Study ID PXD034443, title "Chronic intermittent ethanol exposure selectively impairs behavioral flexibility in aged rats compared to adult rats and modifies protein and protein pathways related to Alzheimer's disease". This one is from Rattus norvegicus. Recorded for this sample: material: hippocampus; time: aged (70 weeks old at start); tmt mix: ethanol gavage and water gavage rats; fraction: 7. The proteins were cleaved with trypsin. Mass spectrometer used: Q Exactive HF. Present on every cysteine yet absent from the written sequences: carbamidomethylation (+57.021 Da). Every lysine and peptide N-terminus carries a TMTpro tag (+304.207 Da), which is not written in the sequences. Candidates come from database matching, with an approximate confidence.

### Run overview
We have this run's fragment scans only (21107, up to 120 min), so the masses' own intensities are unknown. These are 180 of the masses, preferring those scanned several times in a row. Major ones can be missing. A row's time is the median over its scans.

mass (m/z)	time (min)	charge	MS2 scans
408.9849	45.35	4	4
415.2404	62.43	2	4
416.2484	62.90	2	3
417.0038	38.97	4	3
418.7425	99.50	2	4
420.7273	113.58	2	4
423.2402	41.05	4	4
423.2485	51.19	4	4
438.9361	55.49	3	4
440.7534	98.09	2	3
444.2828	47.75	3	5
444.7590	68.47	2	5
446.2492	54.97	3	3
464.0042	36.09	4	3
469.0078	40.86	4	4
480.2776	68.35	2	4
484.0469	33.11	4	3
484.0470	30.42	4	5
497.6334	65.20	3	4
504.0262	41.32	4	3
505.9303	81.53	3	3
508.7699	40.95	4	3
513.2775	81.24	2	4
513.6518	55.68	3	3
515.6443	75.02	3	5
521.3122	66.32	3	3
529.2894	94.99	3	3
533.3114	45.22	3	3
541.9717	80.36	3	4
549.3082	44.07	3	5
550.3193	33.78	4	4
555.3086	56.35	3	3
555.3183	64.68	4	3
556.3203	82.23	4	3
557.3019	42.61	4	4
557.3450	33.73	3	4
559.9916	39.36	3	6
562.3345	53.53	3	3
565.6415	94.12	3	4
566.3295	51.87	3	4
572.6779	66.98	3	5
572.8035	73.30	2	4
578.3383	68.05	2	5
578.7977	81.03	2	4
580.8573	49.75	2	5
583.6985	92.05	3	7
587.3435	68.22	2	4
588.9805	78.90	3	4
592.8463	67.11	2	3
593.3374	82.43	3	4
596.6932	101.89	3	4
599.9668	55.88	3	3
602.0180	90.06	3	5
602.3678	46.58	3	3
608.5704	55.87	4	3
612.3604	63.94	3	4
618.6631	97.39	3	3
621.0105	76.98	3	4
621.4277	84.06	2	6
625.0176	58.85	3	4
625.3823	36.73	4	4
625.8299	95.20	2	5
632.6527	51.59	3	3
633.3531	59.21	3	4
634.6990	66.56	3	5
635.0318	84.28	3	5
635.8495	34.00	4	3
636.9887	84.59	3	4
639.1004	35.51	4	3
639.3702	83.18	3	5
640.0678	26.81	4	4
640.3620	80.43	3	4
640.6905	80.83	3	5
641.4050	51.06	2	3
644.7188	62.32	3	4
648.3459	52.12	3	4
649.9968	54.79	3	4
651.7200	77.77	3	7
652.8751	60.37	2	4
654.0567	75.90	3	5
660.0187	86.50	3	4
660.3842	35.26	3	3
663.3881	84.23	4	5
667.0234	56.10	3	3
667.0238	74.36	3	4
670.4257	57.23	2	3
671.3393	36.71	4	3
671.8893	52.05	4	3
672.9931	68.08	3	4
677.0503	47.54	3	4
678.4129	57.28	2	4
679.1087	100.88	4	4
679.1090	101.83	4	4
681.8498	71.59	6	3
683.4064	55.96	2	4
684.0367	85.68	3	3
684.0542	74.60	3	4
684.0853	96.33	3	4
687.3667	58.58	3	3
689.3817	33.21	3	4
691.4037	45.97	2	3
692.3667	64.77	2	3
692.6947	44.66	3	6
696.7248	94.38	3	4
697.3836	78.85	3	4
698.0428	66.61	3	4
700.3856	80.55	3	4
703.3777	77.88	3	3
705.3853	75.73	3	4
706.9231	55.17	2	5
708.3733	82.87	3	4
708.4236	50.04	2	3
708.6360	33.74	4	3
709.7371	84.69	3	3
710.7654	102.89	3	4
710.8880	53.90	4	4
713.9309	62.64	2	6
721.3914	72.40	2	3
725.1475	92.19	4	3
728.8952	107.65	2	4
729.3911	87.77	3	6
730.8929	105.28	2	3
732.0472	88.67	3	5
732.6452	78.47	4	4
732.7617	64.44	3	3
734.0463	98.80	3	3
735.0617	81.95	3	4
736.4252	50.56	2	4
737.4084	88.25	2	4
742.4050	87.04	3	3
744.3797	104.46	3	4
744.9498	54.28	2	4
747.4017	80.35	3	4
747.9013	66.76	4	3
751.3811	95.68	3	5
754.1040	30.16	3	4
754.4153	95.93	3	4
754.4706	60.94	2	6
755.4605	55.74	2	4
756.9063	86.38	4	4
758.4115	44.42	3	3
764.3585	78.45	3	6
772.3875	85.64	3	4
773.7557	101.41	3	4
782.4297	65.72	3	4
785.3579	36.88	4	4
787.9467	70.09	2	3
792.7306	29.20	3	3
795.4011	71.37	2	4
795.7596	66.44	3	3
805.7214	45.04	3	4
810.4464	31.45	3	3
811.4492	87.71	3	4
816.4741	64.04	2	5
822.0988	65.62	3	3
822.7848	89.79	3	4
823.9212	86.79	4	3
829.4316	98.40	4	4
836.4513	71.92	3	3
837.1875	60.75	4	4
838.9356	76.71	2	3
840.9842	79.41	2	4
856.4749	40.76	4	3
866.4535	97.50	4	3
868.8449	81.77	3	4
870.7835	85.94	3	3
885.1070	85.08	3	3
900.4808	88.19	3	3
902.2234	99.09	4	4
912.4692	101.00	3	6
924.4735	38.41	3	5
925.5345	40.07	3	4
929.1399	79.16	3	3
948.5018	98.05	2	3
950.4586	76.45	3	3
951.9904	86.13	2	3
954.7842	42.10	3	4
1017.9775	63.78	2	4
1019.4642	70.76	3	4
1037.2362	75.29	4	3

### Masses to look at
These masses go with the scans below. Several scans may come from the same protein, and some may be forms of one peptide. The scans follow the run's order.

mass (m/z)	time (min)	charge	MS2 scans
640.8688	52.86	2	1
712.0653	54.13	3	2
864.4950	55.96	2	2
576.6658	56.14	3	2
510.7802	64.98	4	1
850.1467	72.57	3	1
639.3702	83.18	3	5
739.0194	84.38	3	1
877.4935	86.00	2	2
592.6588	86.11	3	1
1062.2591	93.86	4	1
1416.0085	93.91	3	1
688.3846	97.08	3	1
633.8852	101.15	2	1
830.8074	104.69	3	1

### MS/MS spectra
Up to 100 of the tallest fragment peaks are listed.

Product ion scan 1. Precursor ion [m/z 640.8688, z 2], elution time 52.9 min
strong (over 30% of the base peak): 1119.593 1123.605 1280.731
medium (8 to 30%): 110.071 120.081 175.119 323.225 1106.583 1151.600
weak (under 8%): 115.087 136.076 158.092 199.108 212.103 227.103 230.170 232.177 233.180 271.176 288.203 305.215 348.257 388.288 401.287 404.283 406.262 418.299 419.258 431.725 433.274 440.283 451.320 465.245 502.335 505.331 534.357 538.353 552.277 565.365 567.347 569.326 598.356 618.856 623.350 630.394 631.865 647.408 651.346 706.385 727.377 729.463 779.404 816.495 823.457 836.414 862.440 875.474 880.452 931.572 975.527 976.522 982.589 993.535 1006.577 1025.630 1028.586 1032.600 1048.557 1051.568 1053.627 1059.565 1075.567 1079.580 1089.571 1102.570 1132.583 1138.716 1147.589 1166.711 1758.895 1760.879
Suggested sequence: CSVQTLLR
P(correct): 90%
Source protein: TNF receptor-associated factor (Traf3, A0A0G2K7X2)
Peak assignments: 175.119 [y1]; 288.203 [y2]; 401.287 [y3]; 502.335 [y4]; 630.394 [y5]; 729.463 [y6]; 816.495 [y7]; 465.245 [b1]; 552.277 [b2]; 651.346 [b3]; 779.404 [b4]; 880.452 [b5]; 993.535 [b6]; 158.092 [y1-NH3]; 271.176 [y2-NH3]; 862.440 [b5-H2O]; 975.527 [b6-H2O]; 623.350 [a3]; 631.865 [p-H2O++]; 1280.731 [p]; 305.215 [whole tag]

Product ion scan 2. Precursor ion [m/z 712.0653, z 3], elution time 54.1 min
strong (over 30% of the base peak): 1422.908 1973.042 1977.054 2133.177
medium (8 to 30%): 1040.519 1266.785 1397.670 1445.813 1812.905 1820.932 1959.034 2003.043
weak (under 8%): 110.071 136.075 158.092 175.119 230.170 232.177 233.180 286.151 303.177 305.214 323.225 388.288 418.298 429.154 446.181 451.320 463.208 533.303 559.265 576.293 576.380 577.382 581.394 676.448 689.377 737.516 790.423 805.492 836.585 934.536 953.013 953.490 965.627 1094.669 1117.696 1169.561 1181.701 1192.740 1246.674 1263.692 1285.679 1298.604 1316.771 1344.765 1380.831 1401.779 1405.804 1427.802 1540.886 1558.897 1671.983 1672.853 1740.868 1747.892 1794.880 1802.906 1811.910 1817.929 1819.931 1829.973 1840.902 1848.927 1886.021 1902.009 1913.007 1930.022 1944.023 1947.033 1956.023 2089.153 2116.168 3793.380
Suggested sequence: KVEESYTLLCQR
P(correct): 99%
Source protein: Rho guanine nucleotide exchange factor 12 (Arhgef12, Q5BMA6)
Peak assignments: 175.119 [y1]; 303.177 [y2]; 463.208 [y3]; 576.293 [y4]; 689.377 [y5]; 790.423 [y6]; 953.490 [y7]; 1040.519 [y8]; 1169.561 [y9]; 1298.604 [y10]; 1397.670 [y11]; 737.516 [b1]; 836.585 [b2]; 965.627 [b3]; 1094.669 [b4]; 1181.701 [b5]; 1344.765 [b6]; 1445.813 [b7]; 1558.897 [b8]; 1671.983 [b9]; 158.092 [y1-NH3]; 286.151 [y2-NH3]; 446.181 [y3-NH3]; 559.265 [y4-NH3]; 1427.802 [b7-H2O]; 1540.886 [b8-H2O]; 1316.771 [a6]; 136.075 [Y immonium]; 305.214 [whole tag]

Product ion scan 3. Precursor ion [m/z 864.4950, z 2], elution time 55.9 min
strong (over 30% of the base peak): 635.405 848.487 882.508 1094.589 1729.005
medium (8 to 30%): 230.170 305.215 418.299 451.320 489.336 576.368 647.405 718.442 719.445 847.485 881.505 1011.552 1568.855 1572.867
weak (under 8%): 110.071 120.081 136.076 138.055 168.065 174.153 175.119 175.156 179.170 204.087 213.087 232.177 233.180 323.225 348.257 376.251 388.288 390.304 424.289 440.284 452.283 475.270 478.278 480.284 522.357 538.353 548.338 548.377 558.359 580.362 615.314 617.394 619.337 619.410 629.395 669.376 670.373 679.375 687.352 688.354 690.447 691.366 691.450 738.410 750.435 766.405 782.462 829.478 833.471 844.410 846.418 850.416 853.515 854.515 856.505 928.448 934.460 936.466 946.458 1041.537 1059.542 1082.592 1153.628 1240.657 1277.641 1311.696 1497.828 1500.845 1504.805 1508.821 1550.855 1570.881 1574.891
Suggested sequence: LASAAYPDPSK
P(correct): 99%
Source protein: Tyrosine--tRNA ligase, cytoplasmic (Yars1, Q4KM49)
Peak assignments: 451.320 [y1]; 538.353 [y2]; 635.405 [y3]; 750.435 [y4]; 847.485 [y5]; 418.299 [b1]; 489.336 [b2]; 576.368 [b3]; 647.405 [b4]; 718.442 [b5]; 881.505 [b6]; 617.394 [y3-H2O]; 829.478 [y5-H2O]; 558.359 [b3-H2O]; 629.395 [b4-H2O]; 390.304 [a1]; 548.377 [a3]; 619.410 [a4]; 690.447 [a5]; 853.515 [a6]; 136.076 [Y immonium]; 305.215 [whole tag]

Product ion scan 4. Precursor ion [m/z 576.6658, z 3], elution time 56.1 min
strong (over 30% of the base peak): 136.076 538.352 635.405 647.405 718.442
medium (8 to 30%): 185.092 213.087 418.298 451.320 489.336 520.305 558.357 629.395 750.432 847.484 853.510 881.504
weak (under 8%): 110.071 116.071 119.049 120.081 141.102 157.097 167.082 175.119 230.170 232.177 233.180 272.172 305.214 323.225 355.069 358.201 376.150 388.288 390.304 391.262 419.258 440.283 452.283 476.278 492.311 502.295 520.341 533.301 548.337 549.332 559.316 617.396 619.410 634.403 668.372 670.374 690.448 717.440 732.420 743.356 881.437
Same neutral mass as scan 3, at another charge and at about the same time. The peaks in common include that scan's b4, b5, b6, y1, y2, y3, y4 and y5.
Suggested sequence: LASAAYPDPSK
P(correct): 99%
Source protein: Tyrosine--tRNA ligase, cytoplasmic (Yars1, Q4KM49)
Peak assignments: 451.320 [y1]; 538.352 [y2]; 635.405 [y3]; 750.432 [y4]; 847.484 [y5]; 418.298 [b1]; 489.336 [b2]; 647.405 [b4]; 718.442 [b5]; 881.504 [b6]; 520.341 [y2-H2O]; 617.396 [y3-H2O]; 732.420 [y4-H2O]; 558.357 [b3-H2O]; 629.395 [b4-H2O]; 390.304 [a1]; 619.410 [a4]; 690.448 [a5]; 853.510 [a6]; 157.097 [internal-PS-CO]; 167.082 [internal-PS-H2O]; 185.092 [internal-PS]; 213.087 [internal-PD]; 376.150 [internal-YPD]; 136.076 [Y immonium]; 305.214 [whole tag]

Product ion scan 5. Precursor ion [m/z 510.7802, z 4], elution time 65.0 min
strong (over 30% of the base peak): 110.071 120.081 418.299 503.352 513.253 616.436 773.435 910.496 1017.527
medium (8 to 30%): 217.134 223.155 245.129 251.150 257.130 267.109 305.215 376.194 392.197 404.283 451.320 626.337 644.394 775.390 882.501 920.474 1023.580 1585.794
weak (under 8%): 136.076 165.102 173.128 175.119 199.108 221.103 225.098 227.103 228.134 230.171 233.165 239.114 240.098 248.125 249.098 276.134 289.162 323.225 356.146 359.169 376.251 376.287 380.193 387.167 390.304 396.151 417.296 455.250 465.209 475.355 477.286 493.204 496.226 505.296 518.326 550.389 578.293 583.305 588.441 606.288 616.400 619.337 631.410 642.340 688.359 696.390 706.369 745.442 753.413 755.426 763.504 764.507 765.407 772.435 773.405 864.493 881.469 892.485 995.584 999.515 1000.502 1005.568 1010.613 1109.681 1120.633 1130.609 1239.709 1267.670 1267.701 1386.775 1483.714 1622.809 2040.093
Suggested sequence: LPEEHIPFFLHSNR
P(correct): 99%
Source protein: EGF domain-specific O-linked N-acetylglucosamine transferase (Eogt, Q5NDL0)
Peak assignments: 175.119 [y1]; 289.162 [y2]; 376.194 [y3]; 513.253 [y4]; 257.130 [y4++]; 626.337 [y5]; 773.405 [y6]; 920.474 [y7]; 1017.527 [y8]; 1130.609 [y9]; 1267.670 [y10]; 1622.809 [y13]; 418.299 [b1]; 644.394 [b3]; 773.435 [b4]; 910.496 [b5]; 1023.580 [b6]; 1120.633 [b7]; 1267.701 [b8]; 359.169 [y3-NH3]; 496.226 [y4-NH3]; 248.125 [y4-H2O++]; 999.515 [y8-H2O]; 1000.502 [y8-NH3]; 755.426 [b4-H2O]; 892.485 [b5-H2O]; 1005.568 [b6-H2O]; 390.304 [a1]; 616.400 [a3]; 745.442 [a4]; 882.501 [a5]; 995.584 [a6]; 1239.709 [a8]; 2040.093 [p]; 199.108 [internal-PE-CO]; 217.134 [internal-PF-CO]; 223.155 [internal-HI-CO]; 225.098 [internal-HS]; 227.103 [internal-PE]; 239.114 [internal-EH-CO]; 245.129 [internal-PF]; 249.098 [internal-EH-H2O]; 251.150 [internal-HI]; 267.109 [internal-EH]; 356.146 [internal-PEE]; 380.193 [internal-EHI]; 392.197 [internal-PFF]; 396.151 [internal-EEH]; 493.204 [internal-PEEH]; 606.288 [internal-PEEHI]; 642.340 [internal-PFFLH]; 110.071 [H immonium]; 120.081 [F immonium]; 305.215 [whole tag]

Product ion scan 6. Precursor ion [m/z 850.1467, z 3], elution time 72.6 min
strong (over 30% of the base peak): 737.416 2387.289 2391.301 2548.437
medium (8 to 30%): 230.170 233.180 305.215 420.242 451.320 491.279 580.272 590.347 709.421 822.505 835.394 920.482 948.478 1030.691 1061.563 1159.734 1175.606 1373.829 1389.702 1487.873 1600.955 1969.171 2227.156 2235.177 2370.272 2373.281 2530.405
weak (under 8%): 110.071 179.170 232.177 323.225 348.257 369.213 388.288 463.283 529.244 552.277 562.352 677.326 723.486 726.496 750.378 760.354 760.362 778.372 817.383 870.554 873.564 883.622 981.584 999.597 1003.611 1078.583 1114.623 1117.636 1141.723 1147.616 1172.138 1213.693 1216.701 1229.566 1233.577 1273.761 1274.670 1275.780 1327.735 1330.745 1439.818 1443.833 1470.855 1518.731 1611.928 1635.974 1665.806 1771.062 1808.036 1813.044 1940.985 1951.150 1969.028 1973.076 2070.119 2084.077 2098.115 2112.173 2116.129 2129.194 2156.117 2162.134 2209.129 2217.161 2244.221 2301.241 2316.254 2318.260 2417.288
Suggested sequence: DCPTGILNVDEFKK
P(correct): 99%
Source protein: Neuron-specific calcium-binding protein hippocalcin (Hpca, P84076)
Peak assignments: 451.320 [y1]; 883.622 [y2]; 1030.691 [y3]; 1159.734 [y4]; 1373.829 [y6]; 1487.873 [y7]; 1600.955 [y8]; 1771.062 [y10]; 1969.171 [y12]; 2129.194 [y13]; 420.242 [b1]; 580.272 [b2]; 677.326 [b3]; 778.372 [b4]; 835.394 [b5]; 948.478 [b6]; 1061.563 [b7]; 1175.606 [b8]; 1274.670 [b9]; 1389.702 [b10]; 1518.731 [b11]; 1665.806 [b12]; 2098.115 [b13]; 1141.723 [y4-H2O]; 1470.855 [y7-NH3]; 1951.150 [y12-H2O]; 2112.173 [y13-NH3]; 760.362 [b4-H2O]; 817.383 [b5-H2O]; 552.277 [a2]; 750.378 [a4]; 920.482 [a6]; 1147.616 [a8]; 2070.119 [a13]; 2548.437 [p]; 369.213 [internal-PTGI]; 709.421 [internal-EFK]; 305.215 [whole tag]

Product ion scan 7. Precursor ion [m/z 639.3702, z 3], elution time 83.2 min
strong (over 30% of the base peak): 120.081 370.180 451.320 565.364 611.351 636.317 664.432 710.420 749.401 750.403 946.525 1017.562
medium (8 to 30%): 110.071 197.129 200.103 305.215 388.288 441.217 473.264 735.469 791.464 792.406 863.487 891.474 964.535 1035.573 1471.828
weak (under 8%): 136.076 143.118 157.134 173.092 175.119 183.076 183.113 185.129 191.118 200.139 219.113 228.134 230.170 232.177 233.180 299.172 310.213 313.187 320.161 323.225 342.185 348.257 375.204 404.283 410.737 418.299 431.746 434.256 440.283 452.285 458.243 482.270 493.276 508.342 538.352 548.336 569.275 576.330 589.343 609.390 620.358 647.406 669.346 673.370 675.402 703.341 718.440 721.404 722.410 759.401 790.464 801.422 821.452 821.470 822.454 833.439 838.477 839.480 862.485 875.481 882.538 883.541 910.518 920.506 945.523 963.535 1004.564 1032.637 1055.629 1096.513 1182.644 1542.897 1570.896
Suggested sequence: ESDIITAFAVNK
P(correct): 99%
Source protein: DmX-like protein 1 (Dmxl1, A0A8I5ZU67)
Peak assignments: 451.320 [y1]; 565.364 [y2]; 664.432 [y3]; 735.469 [y4]; 882.538 [y5]; 434.256 [b1]; 636.317 [b3]; 749.401 [b4]; 862.485 [b5]; 963.535 [b6]; 548.336 [y2-NH3]; 647.406 [y3-NH3]; 718.440 [y4-NH3]; 945.523 [b6-H2O]; 721.404 [a4]; 320.161 [internal-TAF]; 120.081 [F immonium]; 305.215 [whole tag]

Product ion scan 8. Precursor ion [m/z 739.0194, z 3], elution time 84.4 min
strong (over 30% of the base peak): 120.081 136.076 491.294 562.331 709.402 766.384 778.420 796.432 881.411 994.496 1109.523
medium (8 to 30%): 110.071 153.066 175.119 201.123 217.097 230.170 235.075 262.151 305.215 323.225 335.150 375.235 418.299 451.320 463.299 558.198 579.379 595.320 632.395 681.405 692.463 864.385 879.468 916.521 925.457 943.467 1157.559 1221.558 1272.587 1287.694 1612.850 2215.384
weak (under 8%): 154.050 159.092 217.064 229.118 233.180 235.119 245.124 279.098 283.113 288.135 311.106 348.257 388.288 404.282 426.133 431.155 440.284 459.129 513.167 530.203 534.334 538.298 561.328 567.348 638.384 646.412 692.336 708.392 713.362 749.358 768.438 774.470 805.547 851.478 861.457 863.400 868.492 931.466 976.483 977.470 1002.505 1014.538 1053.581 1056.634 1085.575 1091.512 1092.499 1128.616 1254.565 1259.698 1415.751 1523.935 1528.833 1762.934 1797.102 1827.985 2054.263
Suggested sequence: WAFSM[Oxidation]YDLDGNGYISR
P(correct): 99%
Source protein: Neuron-specific calcium-binding protein hippocalcin (Hpca, P84076) (or a close relative)
Peak assignments: 175.119 [y1]; 262.151 [y2]; 375.235 [y3]; 538.298 [y4]; 595.320 [y5]; 766.384 [y7]; 881.411 [y8]; 994.496 [y9]; 1109.523 [y10]; 1272.587 [y11]; 491.294 [b1]; 562.331 [b2]; 709.402 [b3]; 796.432 [b4]; 943.467 [b5]; 1221.558 [b7]; 245.124 [y2-NH3]; 692.336 [y6-NH3]; 749.358 [y7-NH3]; 863.400 [y8-H2O]; 864.385 [y8-NH3]; 976.483 [y9-H2O]; 977.470 [y9-NH3]; 1091.512 [y10-H2O]; 1092.499 [y10-NH3]; 1254.565 [y11-H2O]; 778.420 [b4-H2O]; 879.468 [b5-CH4SO]; 925.457 [b5-H2O]; 1157.559 [b7-CH4SO]; 463.299 [a1]; 534.334 [a2]; 681.405 [a3]; 768.438 [a4]; 201.123 [internal-IS]; 217.064 [internal-SM[Oxidation]-H2O]; 229.118 [internal-DL]; 235.075 [internal-SM[Oxidation]]; 279.098 [internal-YD]; 283.113 [internal-M[Oxidation]Y-CO]; 311.106 [internal-M[Oxidation]Y]; 426.133 [internal-M[Oxidation]YD]; 513.167 [internal-SM[Oxidation]YD]; 120.081 [F immonium]; 136.076 [Y immonium]; 159.092 [W immonium]; 305.215 [whole tag]

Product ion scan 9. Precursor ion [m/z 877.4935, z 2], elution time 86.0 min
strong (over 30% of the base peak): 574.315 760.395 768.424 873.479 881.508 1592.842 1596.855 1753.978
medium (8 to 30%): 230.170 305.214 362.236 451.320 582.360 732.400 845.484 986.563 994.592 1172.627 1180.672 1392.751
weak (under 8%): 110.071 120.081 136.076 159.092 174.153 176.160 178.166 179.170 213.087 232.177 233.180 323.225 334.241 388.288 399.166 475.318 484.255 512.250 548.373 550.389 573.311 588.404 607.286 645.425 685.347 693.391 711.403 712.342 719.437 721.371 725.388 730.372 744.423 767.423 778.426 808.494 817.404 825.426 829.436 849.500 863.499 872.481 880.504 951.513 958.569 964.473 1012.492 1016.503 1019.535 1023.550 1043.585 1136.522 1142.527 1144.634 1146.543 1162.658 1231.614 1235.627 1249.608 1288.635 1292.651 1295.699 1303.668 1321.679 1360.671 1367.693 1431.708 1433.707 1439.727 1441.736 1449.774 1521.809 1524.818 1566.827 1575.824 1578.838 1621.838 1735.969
Suggested sequence: GPDWILGEMK
P(correct): 99%
Source protein: NADH dehydrogenase [ubiquinone] flavoprotein 1, mitochondrial (Ndufv1, A0A8I6ALF5)
Peak assignments: 451.320 [y1]; 582.360 [y2]; 711.403 [y3]; 768.424 [y4]; 881.508 [y5]; 994.592 [y6]; 1180.672 [y7]; 1295.699 [y8]; 1392.751 [y9]; 362.236 [b1]; 574.315 [b3]; 760.395 [b4]; 873.479 [b5]; 986.563 [b6]; 1043.585 [b7]; 1172.627 [b8]; 1303.668 [b9]; 693.391 [y3-H2O]; 863.499 [y5-H2O]; 1162.658 [y7-H2O]; 334.241 [a1]; 732.400 [a4]; 845.484 [a5]; 958.569 [a6]; 1144.634 [a8]; 1753.978 [p]; 213.087 [internal-PD]; 399.166 [internal-PDW]; 512.250 [internal-PDWI]; 159.092 [W immonium]; 305.214 [whole tag]
Looks chimeric with: YFDSFGDLSSASAIM[Oxidation]GNPK/3 at m/z 877.78, with 548.373 [y2]; 719.437 [y4]; 730.372 [b3]; 817.404 [b4]; 964.473 [b5]; 1136.522 [b7]; 1249.608 [b8]

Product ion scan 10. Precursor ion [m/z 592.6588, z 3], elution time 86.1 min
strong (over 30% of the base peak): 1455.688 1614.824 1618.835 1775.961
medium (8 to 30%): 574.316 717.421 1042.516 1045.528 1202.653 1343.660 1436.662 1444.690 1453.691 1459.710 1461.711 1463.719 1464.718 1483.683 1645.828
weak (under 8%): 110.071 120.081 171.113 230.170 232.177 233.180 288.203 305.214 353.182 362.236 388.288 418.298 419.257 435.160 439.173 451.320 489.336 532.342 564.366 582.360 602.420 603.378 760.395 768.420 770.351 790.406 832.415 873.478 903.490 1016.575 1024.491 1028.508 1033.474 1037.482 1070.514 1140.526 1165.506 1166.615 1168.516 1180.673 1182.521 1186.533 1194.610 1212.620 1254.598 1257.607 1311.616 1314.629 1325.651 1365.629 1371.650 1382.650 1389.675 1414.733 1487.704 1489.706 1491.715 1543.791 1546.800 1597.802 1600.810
Suggested sequence: GPDWILGEMK with a sodium ion in place of a proton (+21.982 Da); the site is not settled
P(correct): 40%
Source protein: NADH dehydrogenase [ubiquinone] flavoprotein 1, mitochondrial (Ndufv1, A0A8I6ALF5), if the peptide is right
Peak assignments: 451.320 [y1]; 582.360 [y2]; 790.406 [y4]; 903.490 [y5]; 1016.575 [y6]; 1202.653 [y7]; 1414.733 [y9]; 362.236 [b1]; 574.316 [b3]; 760.395 [b4]; 873.478 [b5]; 1194.610 [b8]; 1325.651 [b9]; 1166.615 [a8]; 1775.961 [p]; 305.214 [whole tag]

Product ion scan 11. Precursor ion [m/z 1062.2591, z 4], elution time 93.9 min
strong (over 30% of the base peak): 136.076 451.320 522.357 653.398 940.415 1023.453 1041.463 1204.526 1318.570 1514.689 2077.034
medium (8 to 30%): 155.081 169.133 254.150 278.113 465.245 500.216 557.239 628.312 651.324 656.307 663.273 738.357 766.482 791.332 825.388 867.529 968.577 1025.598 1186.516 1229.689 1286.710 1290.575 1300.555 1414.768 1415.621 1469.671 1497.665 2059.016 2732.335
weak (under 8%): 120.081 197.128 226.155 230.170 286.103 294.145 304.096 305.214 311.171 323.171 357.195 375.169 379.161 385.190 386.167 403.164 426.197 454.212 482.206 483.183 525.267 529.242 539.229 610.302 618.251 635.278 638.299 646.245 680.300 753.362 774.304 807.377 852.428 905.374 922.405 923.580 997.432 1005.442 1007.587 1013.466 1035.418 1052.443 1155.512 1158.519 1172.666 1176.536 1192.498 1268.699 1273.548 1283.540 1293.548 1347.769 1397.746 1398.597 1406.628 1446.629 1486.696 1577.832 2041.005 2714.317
Suggested sequence: CWSSDTYNPVPGVMDGVPSSNNYQGGFGTTLMAK
P(correct): 99%
Source protein: 3-hydroxyisobutyrate dehydrogenase, mitochondrial (Hibadh, P29266)
Peak assignments: 451.320 [y1]; 522.357 [y2]; 653.398 [y3]; 766.482 [y4]; 867.529 [y5]; 968.577 [y6]; 1025.598 [y7]; 1172.666 [y8]; 1229.689 [y9]; 1286.710 [y10]; 1414.768 [y11]; 1577.832 [y12]; 2077.034 [y17]; 2732.335 [y24]; 465.245 [b1]; 651.324 [b2]; 738.357 [b3]; 825.388 [b4]; 940.415 [b5]; 1041.463 [b6]; 1204.526 [b7]; 1318.570 [b8]; 1415.621 [b9]; 1514.689 [b10]; 1007.587 [y7-H2O]; 1268.699 [y10-H2O]; 1397.746 [y11-NH3]; 2059.016 [y17-H2O]; 2714.317 [y24-H2O]; 807.377 [b4-H2O]; 922.405 [b5-H2O]; 1023.453 [b6-H2O]; 1186.516 [b7-H2O]; 1300.555 [b8-H2O]; 1398.597 [b9-NH3]; 1497.665 [b10-NH3]; 1013.466 [a6]; 1176.536 [a7]; 1290.575 [a8]; 1486.696 [a10]; 155.081 [internal-PG]; 169.133 [internal-PV-CO]; 197.128 [internal-PV]; 254.150 [internal-VPG]; 278.113 [internal-YN]; 304.096 [internal-MDG]; 311.171 [internal-NPV]; 375.169 [internal-YNP]; 379.161 [internal-TYN]; 385.190 [internal-PGVM]; 386.167 [internal-PSSN]; 403.164 [internal-GVMD]; 500.216 [internal-PGVMD]; 557.239 [internal-PGVMDG]; 663.273 [internal-PSSNNY]; 120.081 [F immonium]; 136.076 [Y immonium]; 305.214 [whole tag]

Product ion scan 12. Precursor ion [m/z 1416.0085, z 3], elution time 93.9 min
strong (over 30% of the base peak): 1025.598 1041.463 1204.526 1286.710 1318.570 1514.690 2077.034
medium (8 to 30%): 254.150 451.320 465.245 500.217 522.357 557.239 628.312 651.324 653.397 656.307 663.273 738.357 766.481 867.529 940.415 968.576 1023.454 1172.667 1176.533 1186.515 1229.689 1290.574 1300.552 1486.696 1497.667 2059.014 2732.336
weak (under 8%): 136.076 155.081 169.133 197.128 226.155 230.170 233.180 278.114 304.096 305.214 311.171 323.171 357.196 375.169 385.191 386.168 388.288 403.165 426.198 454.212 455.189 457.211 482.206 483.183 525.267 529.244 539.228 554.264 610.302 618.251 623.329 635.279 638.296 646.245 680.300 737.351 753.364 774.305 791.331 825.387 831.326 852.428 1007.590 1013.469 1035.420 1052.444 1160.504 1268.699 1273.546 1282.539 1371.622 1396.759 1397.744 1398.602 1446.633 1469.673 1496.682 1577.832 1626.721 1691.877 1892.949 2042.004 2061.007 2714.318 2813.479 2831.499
The same neutral mass as scan 11, in a different charge state and at about the same time. Recurring here: that scan's y6, y7, y8, y9, y10, y12, y17 and y24.
Suggested sequence: CWSSDTYNPVPGVMDGVPSSNNYQGGFGTTLMAK
P(correct): 99%
Source protein: 3-hydroxyisobutyrate dehydrogenase, mitochondrial (Hibadh, P29266)
Peak assignments: 451.320 [y1]; 522.357 [y2]; 653.397 [y3]; 766.481 [y4]; 867.529 [y5]; 968.576 [y6]; 1025.598 [y7]; 1172.667 [y8]; 1229.689 [y9]; 1286.710 [y10]; 1577.832 [y12]; 1691.877 [y13]; 1892.949 [y15]; 2077.034 [y17]; 2732.336 [y24]; 465.245 [b1]; 651.324 [b2]; 738.357 [b3]; 825.387 [b4]; 940.415 [b5]; 1041.463 [b6]; 1204.526 [b7]; 1318.570 [b8]; 1514.690 [b10]; 1007.590 [y7-H2O]; 1268.699 [y10-H2O]; 1396.759 [y11-H2O]; 1397.744 [y11-NH3]; 2059.014 [y17-H2O]; 2714.318 [y24-H2O]; 1023.454 [b6-H2O]; 1186.515 [b7-H2O]; 1300.552 [b8-H2O]; 1398.602 [b9-NH3]; 1496.682 [b10-H2O]; 1497.667 [b10-NH3]; 623.329 [a2]; 1013.469 [a6]; 1176.533 [a7]; 1290.574 [a8]; 1486.696 [a10]; 155.081 [internal-PG]; 169.133 [internal-PV-CO]; 197.128 [internal-PV]; 254.150 [internal-VPG]; 278.114 [internal-YN]; 304.096 [internal-MDG]; 311.171 [internal-NPV]; 375.169 [internal-YNP]; 385.191 [internal-PGVM]; 386.168 [internal-PSSN]; 403.165 [internal-GVMD]; 500.217 [internal-PGVMD]; 557.239 [internal-PGVMDG]; 663.273 [internal-PSSNNY]; 136.076 [Y immonium]; 305.214 [whole tag]

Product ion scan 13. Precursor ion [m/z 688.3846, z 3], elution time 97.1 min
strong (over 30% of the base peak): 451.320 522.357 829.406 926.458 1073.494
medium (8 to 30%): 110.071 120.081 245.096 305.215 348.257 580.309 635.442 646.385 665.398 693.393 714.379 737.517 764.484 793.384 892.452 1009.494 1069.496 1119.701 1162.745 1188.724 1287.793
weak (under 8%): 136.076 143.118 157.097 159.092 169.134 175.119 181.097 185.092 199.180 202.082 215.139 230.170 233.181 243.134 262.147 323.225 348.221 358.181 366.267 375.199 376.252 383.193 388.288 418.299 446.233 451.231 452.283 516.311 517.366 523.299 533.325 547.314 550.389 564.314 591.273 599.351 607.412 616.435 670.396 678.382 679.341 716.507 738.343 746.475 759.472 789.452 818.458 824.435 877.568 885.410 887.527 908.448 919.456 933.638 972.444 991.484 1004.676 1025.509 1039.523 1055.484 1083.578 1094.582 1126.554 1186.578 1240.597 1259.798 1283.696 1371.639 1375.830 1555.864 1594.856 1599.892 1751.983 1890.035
Suggested sequence: FFDDPM[Oxidation]LLELAK
P(correct): 99%
Source protein: 116 kDa U5 small nuclear ribonucleoprotein component (Eftud2, F1LM66)
Peak assignments: 451.320 [y1]; 522.357 [y2]; 635.442 [y3]; 764.484 [y4]; 877.568 [y5]; 452.283 [b1]; 599.351 [b2]; 714.379 [b3]; 829.406 [b4]; 926.458 [b5]; 1073.494 [b6]; 1186.578 [b7]; 746.475 [y4-H2O]; 908.448 [b5-H2O]; 1009.494 [b6-CH4SO]; 1055.484 [b6-H2O]; 215.139 [internal-LE-CO]; 243.134 [internal-LE]; 245.096 [internal-PM[Oxidation]]; 358.181 [internal-PM[Oxidation]L]; 120.081 [F immonium]; 305.215 [whole tag]

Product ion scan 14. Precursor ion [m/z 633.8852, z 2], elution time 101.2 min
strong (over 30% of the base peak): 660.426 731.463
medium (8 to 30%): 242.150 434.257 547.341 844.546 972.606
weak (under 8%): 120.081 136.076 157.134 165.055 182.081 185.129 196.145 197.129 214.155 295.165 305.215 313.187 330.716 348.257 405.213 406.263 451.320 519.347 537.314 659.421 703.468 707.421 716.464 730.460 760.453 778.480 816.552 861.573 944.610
Suggested sequence: EILALQIY
P(correct): 99%
Source protein: TNF receptor-associated factor (Traf3, A0A0G2K7X2)
Peak assignments: 182.081 [y1]; 295.165 [y2]; 434.257 [b1]; 547.341 [b2]; 660.426 [b3]; 731.463 [b4]; 844.546 [b5]; 972.606 [b6]; 405.213 [y3-H2O]; 406.263 [a1]; 519.347 [a2]; 703.468 [a4]; 816.552 [a5]; 944.610 [a6]; 157.134 [internal-LA-CO]; 185.129 [internal-LA]; 214.155 [internal-LQ-CO]; 242.150 [internal-LQ]; 313.187 [internal-ALQ]; 136.076 [Y immonium]; 305.215 [whole tag]

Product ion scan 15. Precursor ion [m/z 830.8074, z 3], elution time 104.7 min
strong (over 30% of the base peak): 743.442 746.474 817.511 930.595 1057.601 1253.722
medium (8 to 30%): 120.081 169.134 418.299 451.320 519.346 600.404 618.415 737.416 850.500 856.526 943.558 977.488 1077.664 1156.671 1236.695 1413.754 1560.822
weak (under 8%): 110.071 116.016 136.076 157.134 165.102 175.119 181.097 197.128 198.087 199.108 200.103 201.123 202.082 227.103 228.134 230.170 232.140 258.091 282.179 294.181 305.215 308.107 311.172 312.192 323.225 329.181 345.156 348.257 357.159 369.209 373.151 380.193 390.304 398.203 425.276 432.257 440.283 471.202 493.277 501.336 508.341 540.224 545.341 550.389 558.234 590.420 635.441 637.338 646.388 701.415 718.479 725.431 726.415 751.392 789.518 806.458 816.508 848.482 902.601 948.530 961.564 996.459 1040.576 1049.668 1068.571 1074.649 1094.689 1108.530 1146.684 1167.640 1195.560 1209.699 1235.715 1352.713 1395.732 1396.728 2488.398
Suggested sequence: LTVQALFCPVNSIPTLLSGR
P(correct): 99%
Source protein: Solute carrier family 7 (Cationic amino acid transporter, y+ system), member 3, isoform CRA_b (Slc7a3, A6IQ96)
Peak assignments: 175.119 [y1]; 232.140 [y2]; 432.257 [y4]; 545.341 [y5]; 646.388 [y6]; 743.442 [y7]; 856.526 [y8]; 943.558 [y9]; 1057.601 [y10]; 1156.671 [y11]; 1253.722 [y12]; 1413.754 [y13]; 1560.822 [y14]; 418.299 [b1]; 519.346 [b2]; 618.415 [b3]; 746.474 [b4]; 817.511 [b5]; 930.595 [b6]; 1077.664 [b7]; 725.431 [y7-H2O]; 726.415 [y7-NH3]; 1040.576 [y10-NH3]; 1235.715 [y12-H2O]; 1236.695 [y12-NH3]; 1395.732 [y13-H2O]; 1396.728 [y13-NH3]; 501.336 [b2-H2O]; 600.404 [b3-H2O]; 390.304 [a1]; 590.420 [a3]; 718.479 [a4]; 789.518 [a5]; 902.601 [a6]; 1049.668 [a7]; 169.134 [internal-PV-CO]; 181.097 [internal-PT-H2O]; 197.128 [internal-PV]; 199.108 [internal-PT]; 200.103 [internal-QA]; 201.123 [internal-TV]; 202.082 [internal-NS]; 228.134 [internal-VQ]; 258.091 [internal-CP]; 294.181 [internal-IPT-H2O]; 308.107 [internal-FC]; 311.172 [internal-PVN]; 312.192 [internal-IPT]; 329.181 [internal-TVQ]; 357.159 [internal-CPV]; 398.203 [internal-PVNS]; 425.276 [internal-IPTL]; 471.202 [internal-CPVN]; 120.081 [F immonium]; 305.215 [whole tag]
Looks chimeric with: ADFVLMDTVSMPEFMANLR/3 at m/z 831.08, with 737.416 [b4]; 751.392 [y6]; 850.500 [b5]; 977.488 [y8]; 1108.530 [y9]; 1195.560 [y10]

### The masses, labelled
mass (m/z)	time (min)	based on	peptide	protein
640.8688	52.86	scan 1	CSVQTLLR	Traf3
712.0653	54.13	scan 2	KVEESYTLLCQR	Arhgef12
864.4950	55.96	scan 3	LASAAYPDPSK	Yars1
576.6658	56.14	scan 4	LASAAYPDPSK	Yars1
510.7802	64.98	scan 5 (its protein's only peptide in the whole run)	LPEEHIPFFLHSNR	Eogt (rests on one peptide)
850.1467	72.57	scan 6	DCPTGILNVDEFKK	Hpca
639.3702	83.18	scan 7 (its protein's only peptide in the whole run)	ESDIITAFAVNK	Dmxl1 (rests on one peptide)
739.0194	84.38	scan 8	WAFSM[Oxidation]YDLDGNGYISR	Hpca (or a close relative)
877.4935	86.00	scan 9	GPDWILGEMK	Ndufv1
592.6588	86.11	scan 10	GPDWILGEMK with a sodium ion in place of a proton (+21.982 Da); the site is not settled (only a guess)	Ndufv1, if the peptide is right
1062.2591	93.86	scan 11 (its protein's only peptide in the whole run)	CWSSDTYNPVPGVMDGVPSSNNYQGGFGTTLMAK	Hibadh (rests on one peptide)
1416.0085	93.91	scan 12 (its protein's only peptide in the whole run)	CWSSDTYNPVPGVMDGVPSSNNYQGGFGTTLMAK	Hibadh (rests on one peptide)
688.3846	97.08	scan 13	FFDDPM[Oxidation]LLELAK	Eftud2
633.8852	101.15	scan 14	EILALQIY	Traf3
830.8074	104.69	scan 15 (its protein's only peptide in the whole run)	LTVQALFCPVNSIPTLLSGR	Slc7a3 (rests on one peptide)

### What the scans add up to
- Scans 1 and 14: 2 peptides of TNF receptor-associated factor (Traf3, A0A0G2K7X2). These scans cover residues 151-158 and 250-257 of its 610 residues.
- Scans 6 and 8: 2 peptides of Neuron-specific calcium-binding protein hippocalcin (Hpca, P84076). These scans cover residues 37-50 and 103-118 of its 193 residues. 1 of the peptides could also come from a close relative.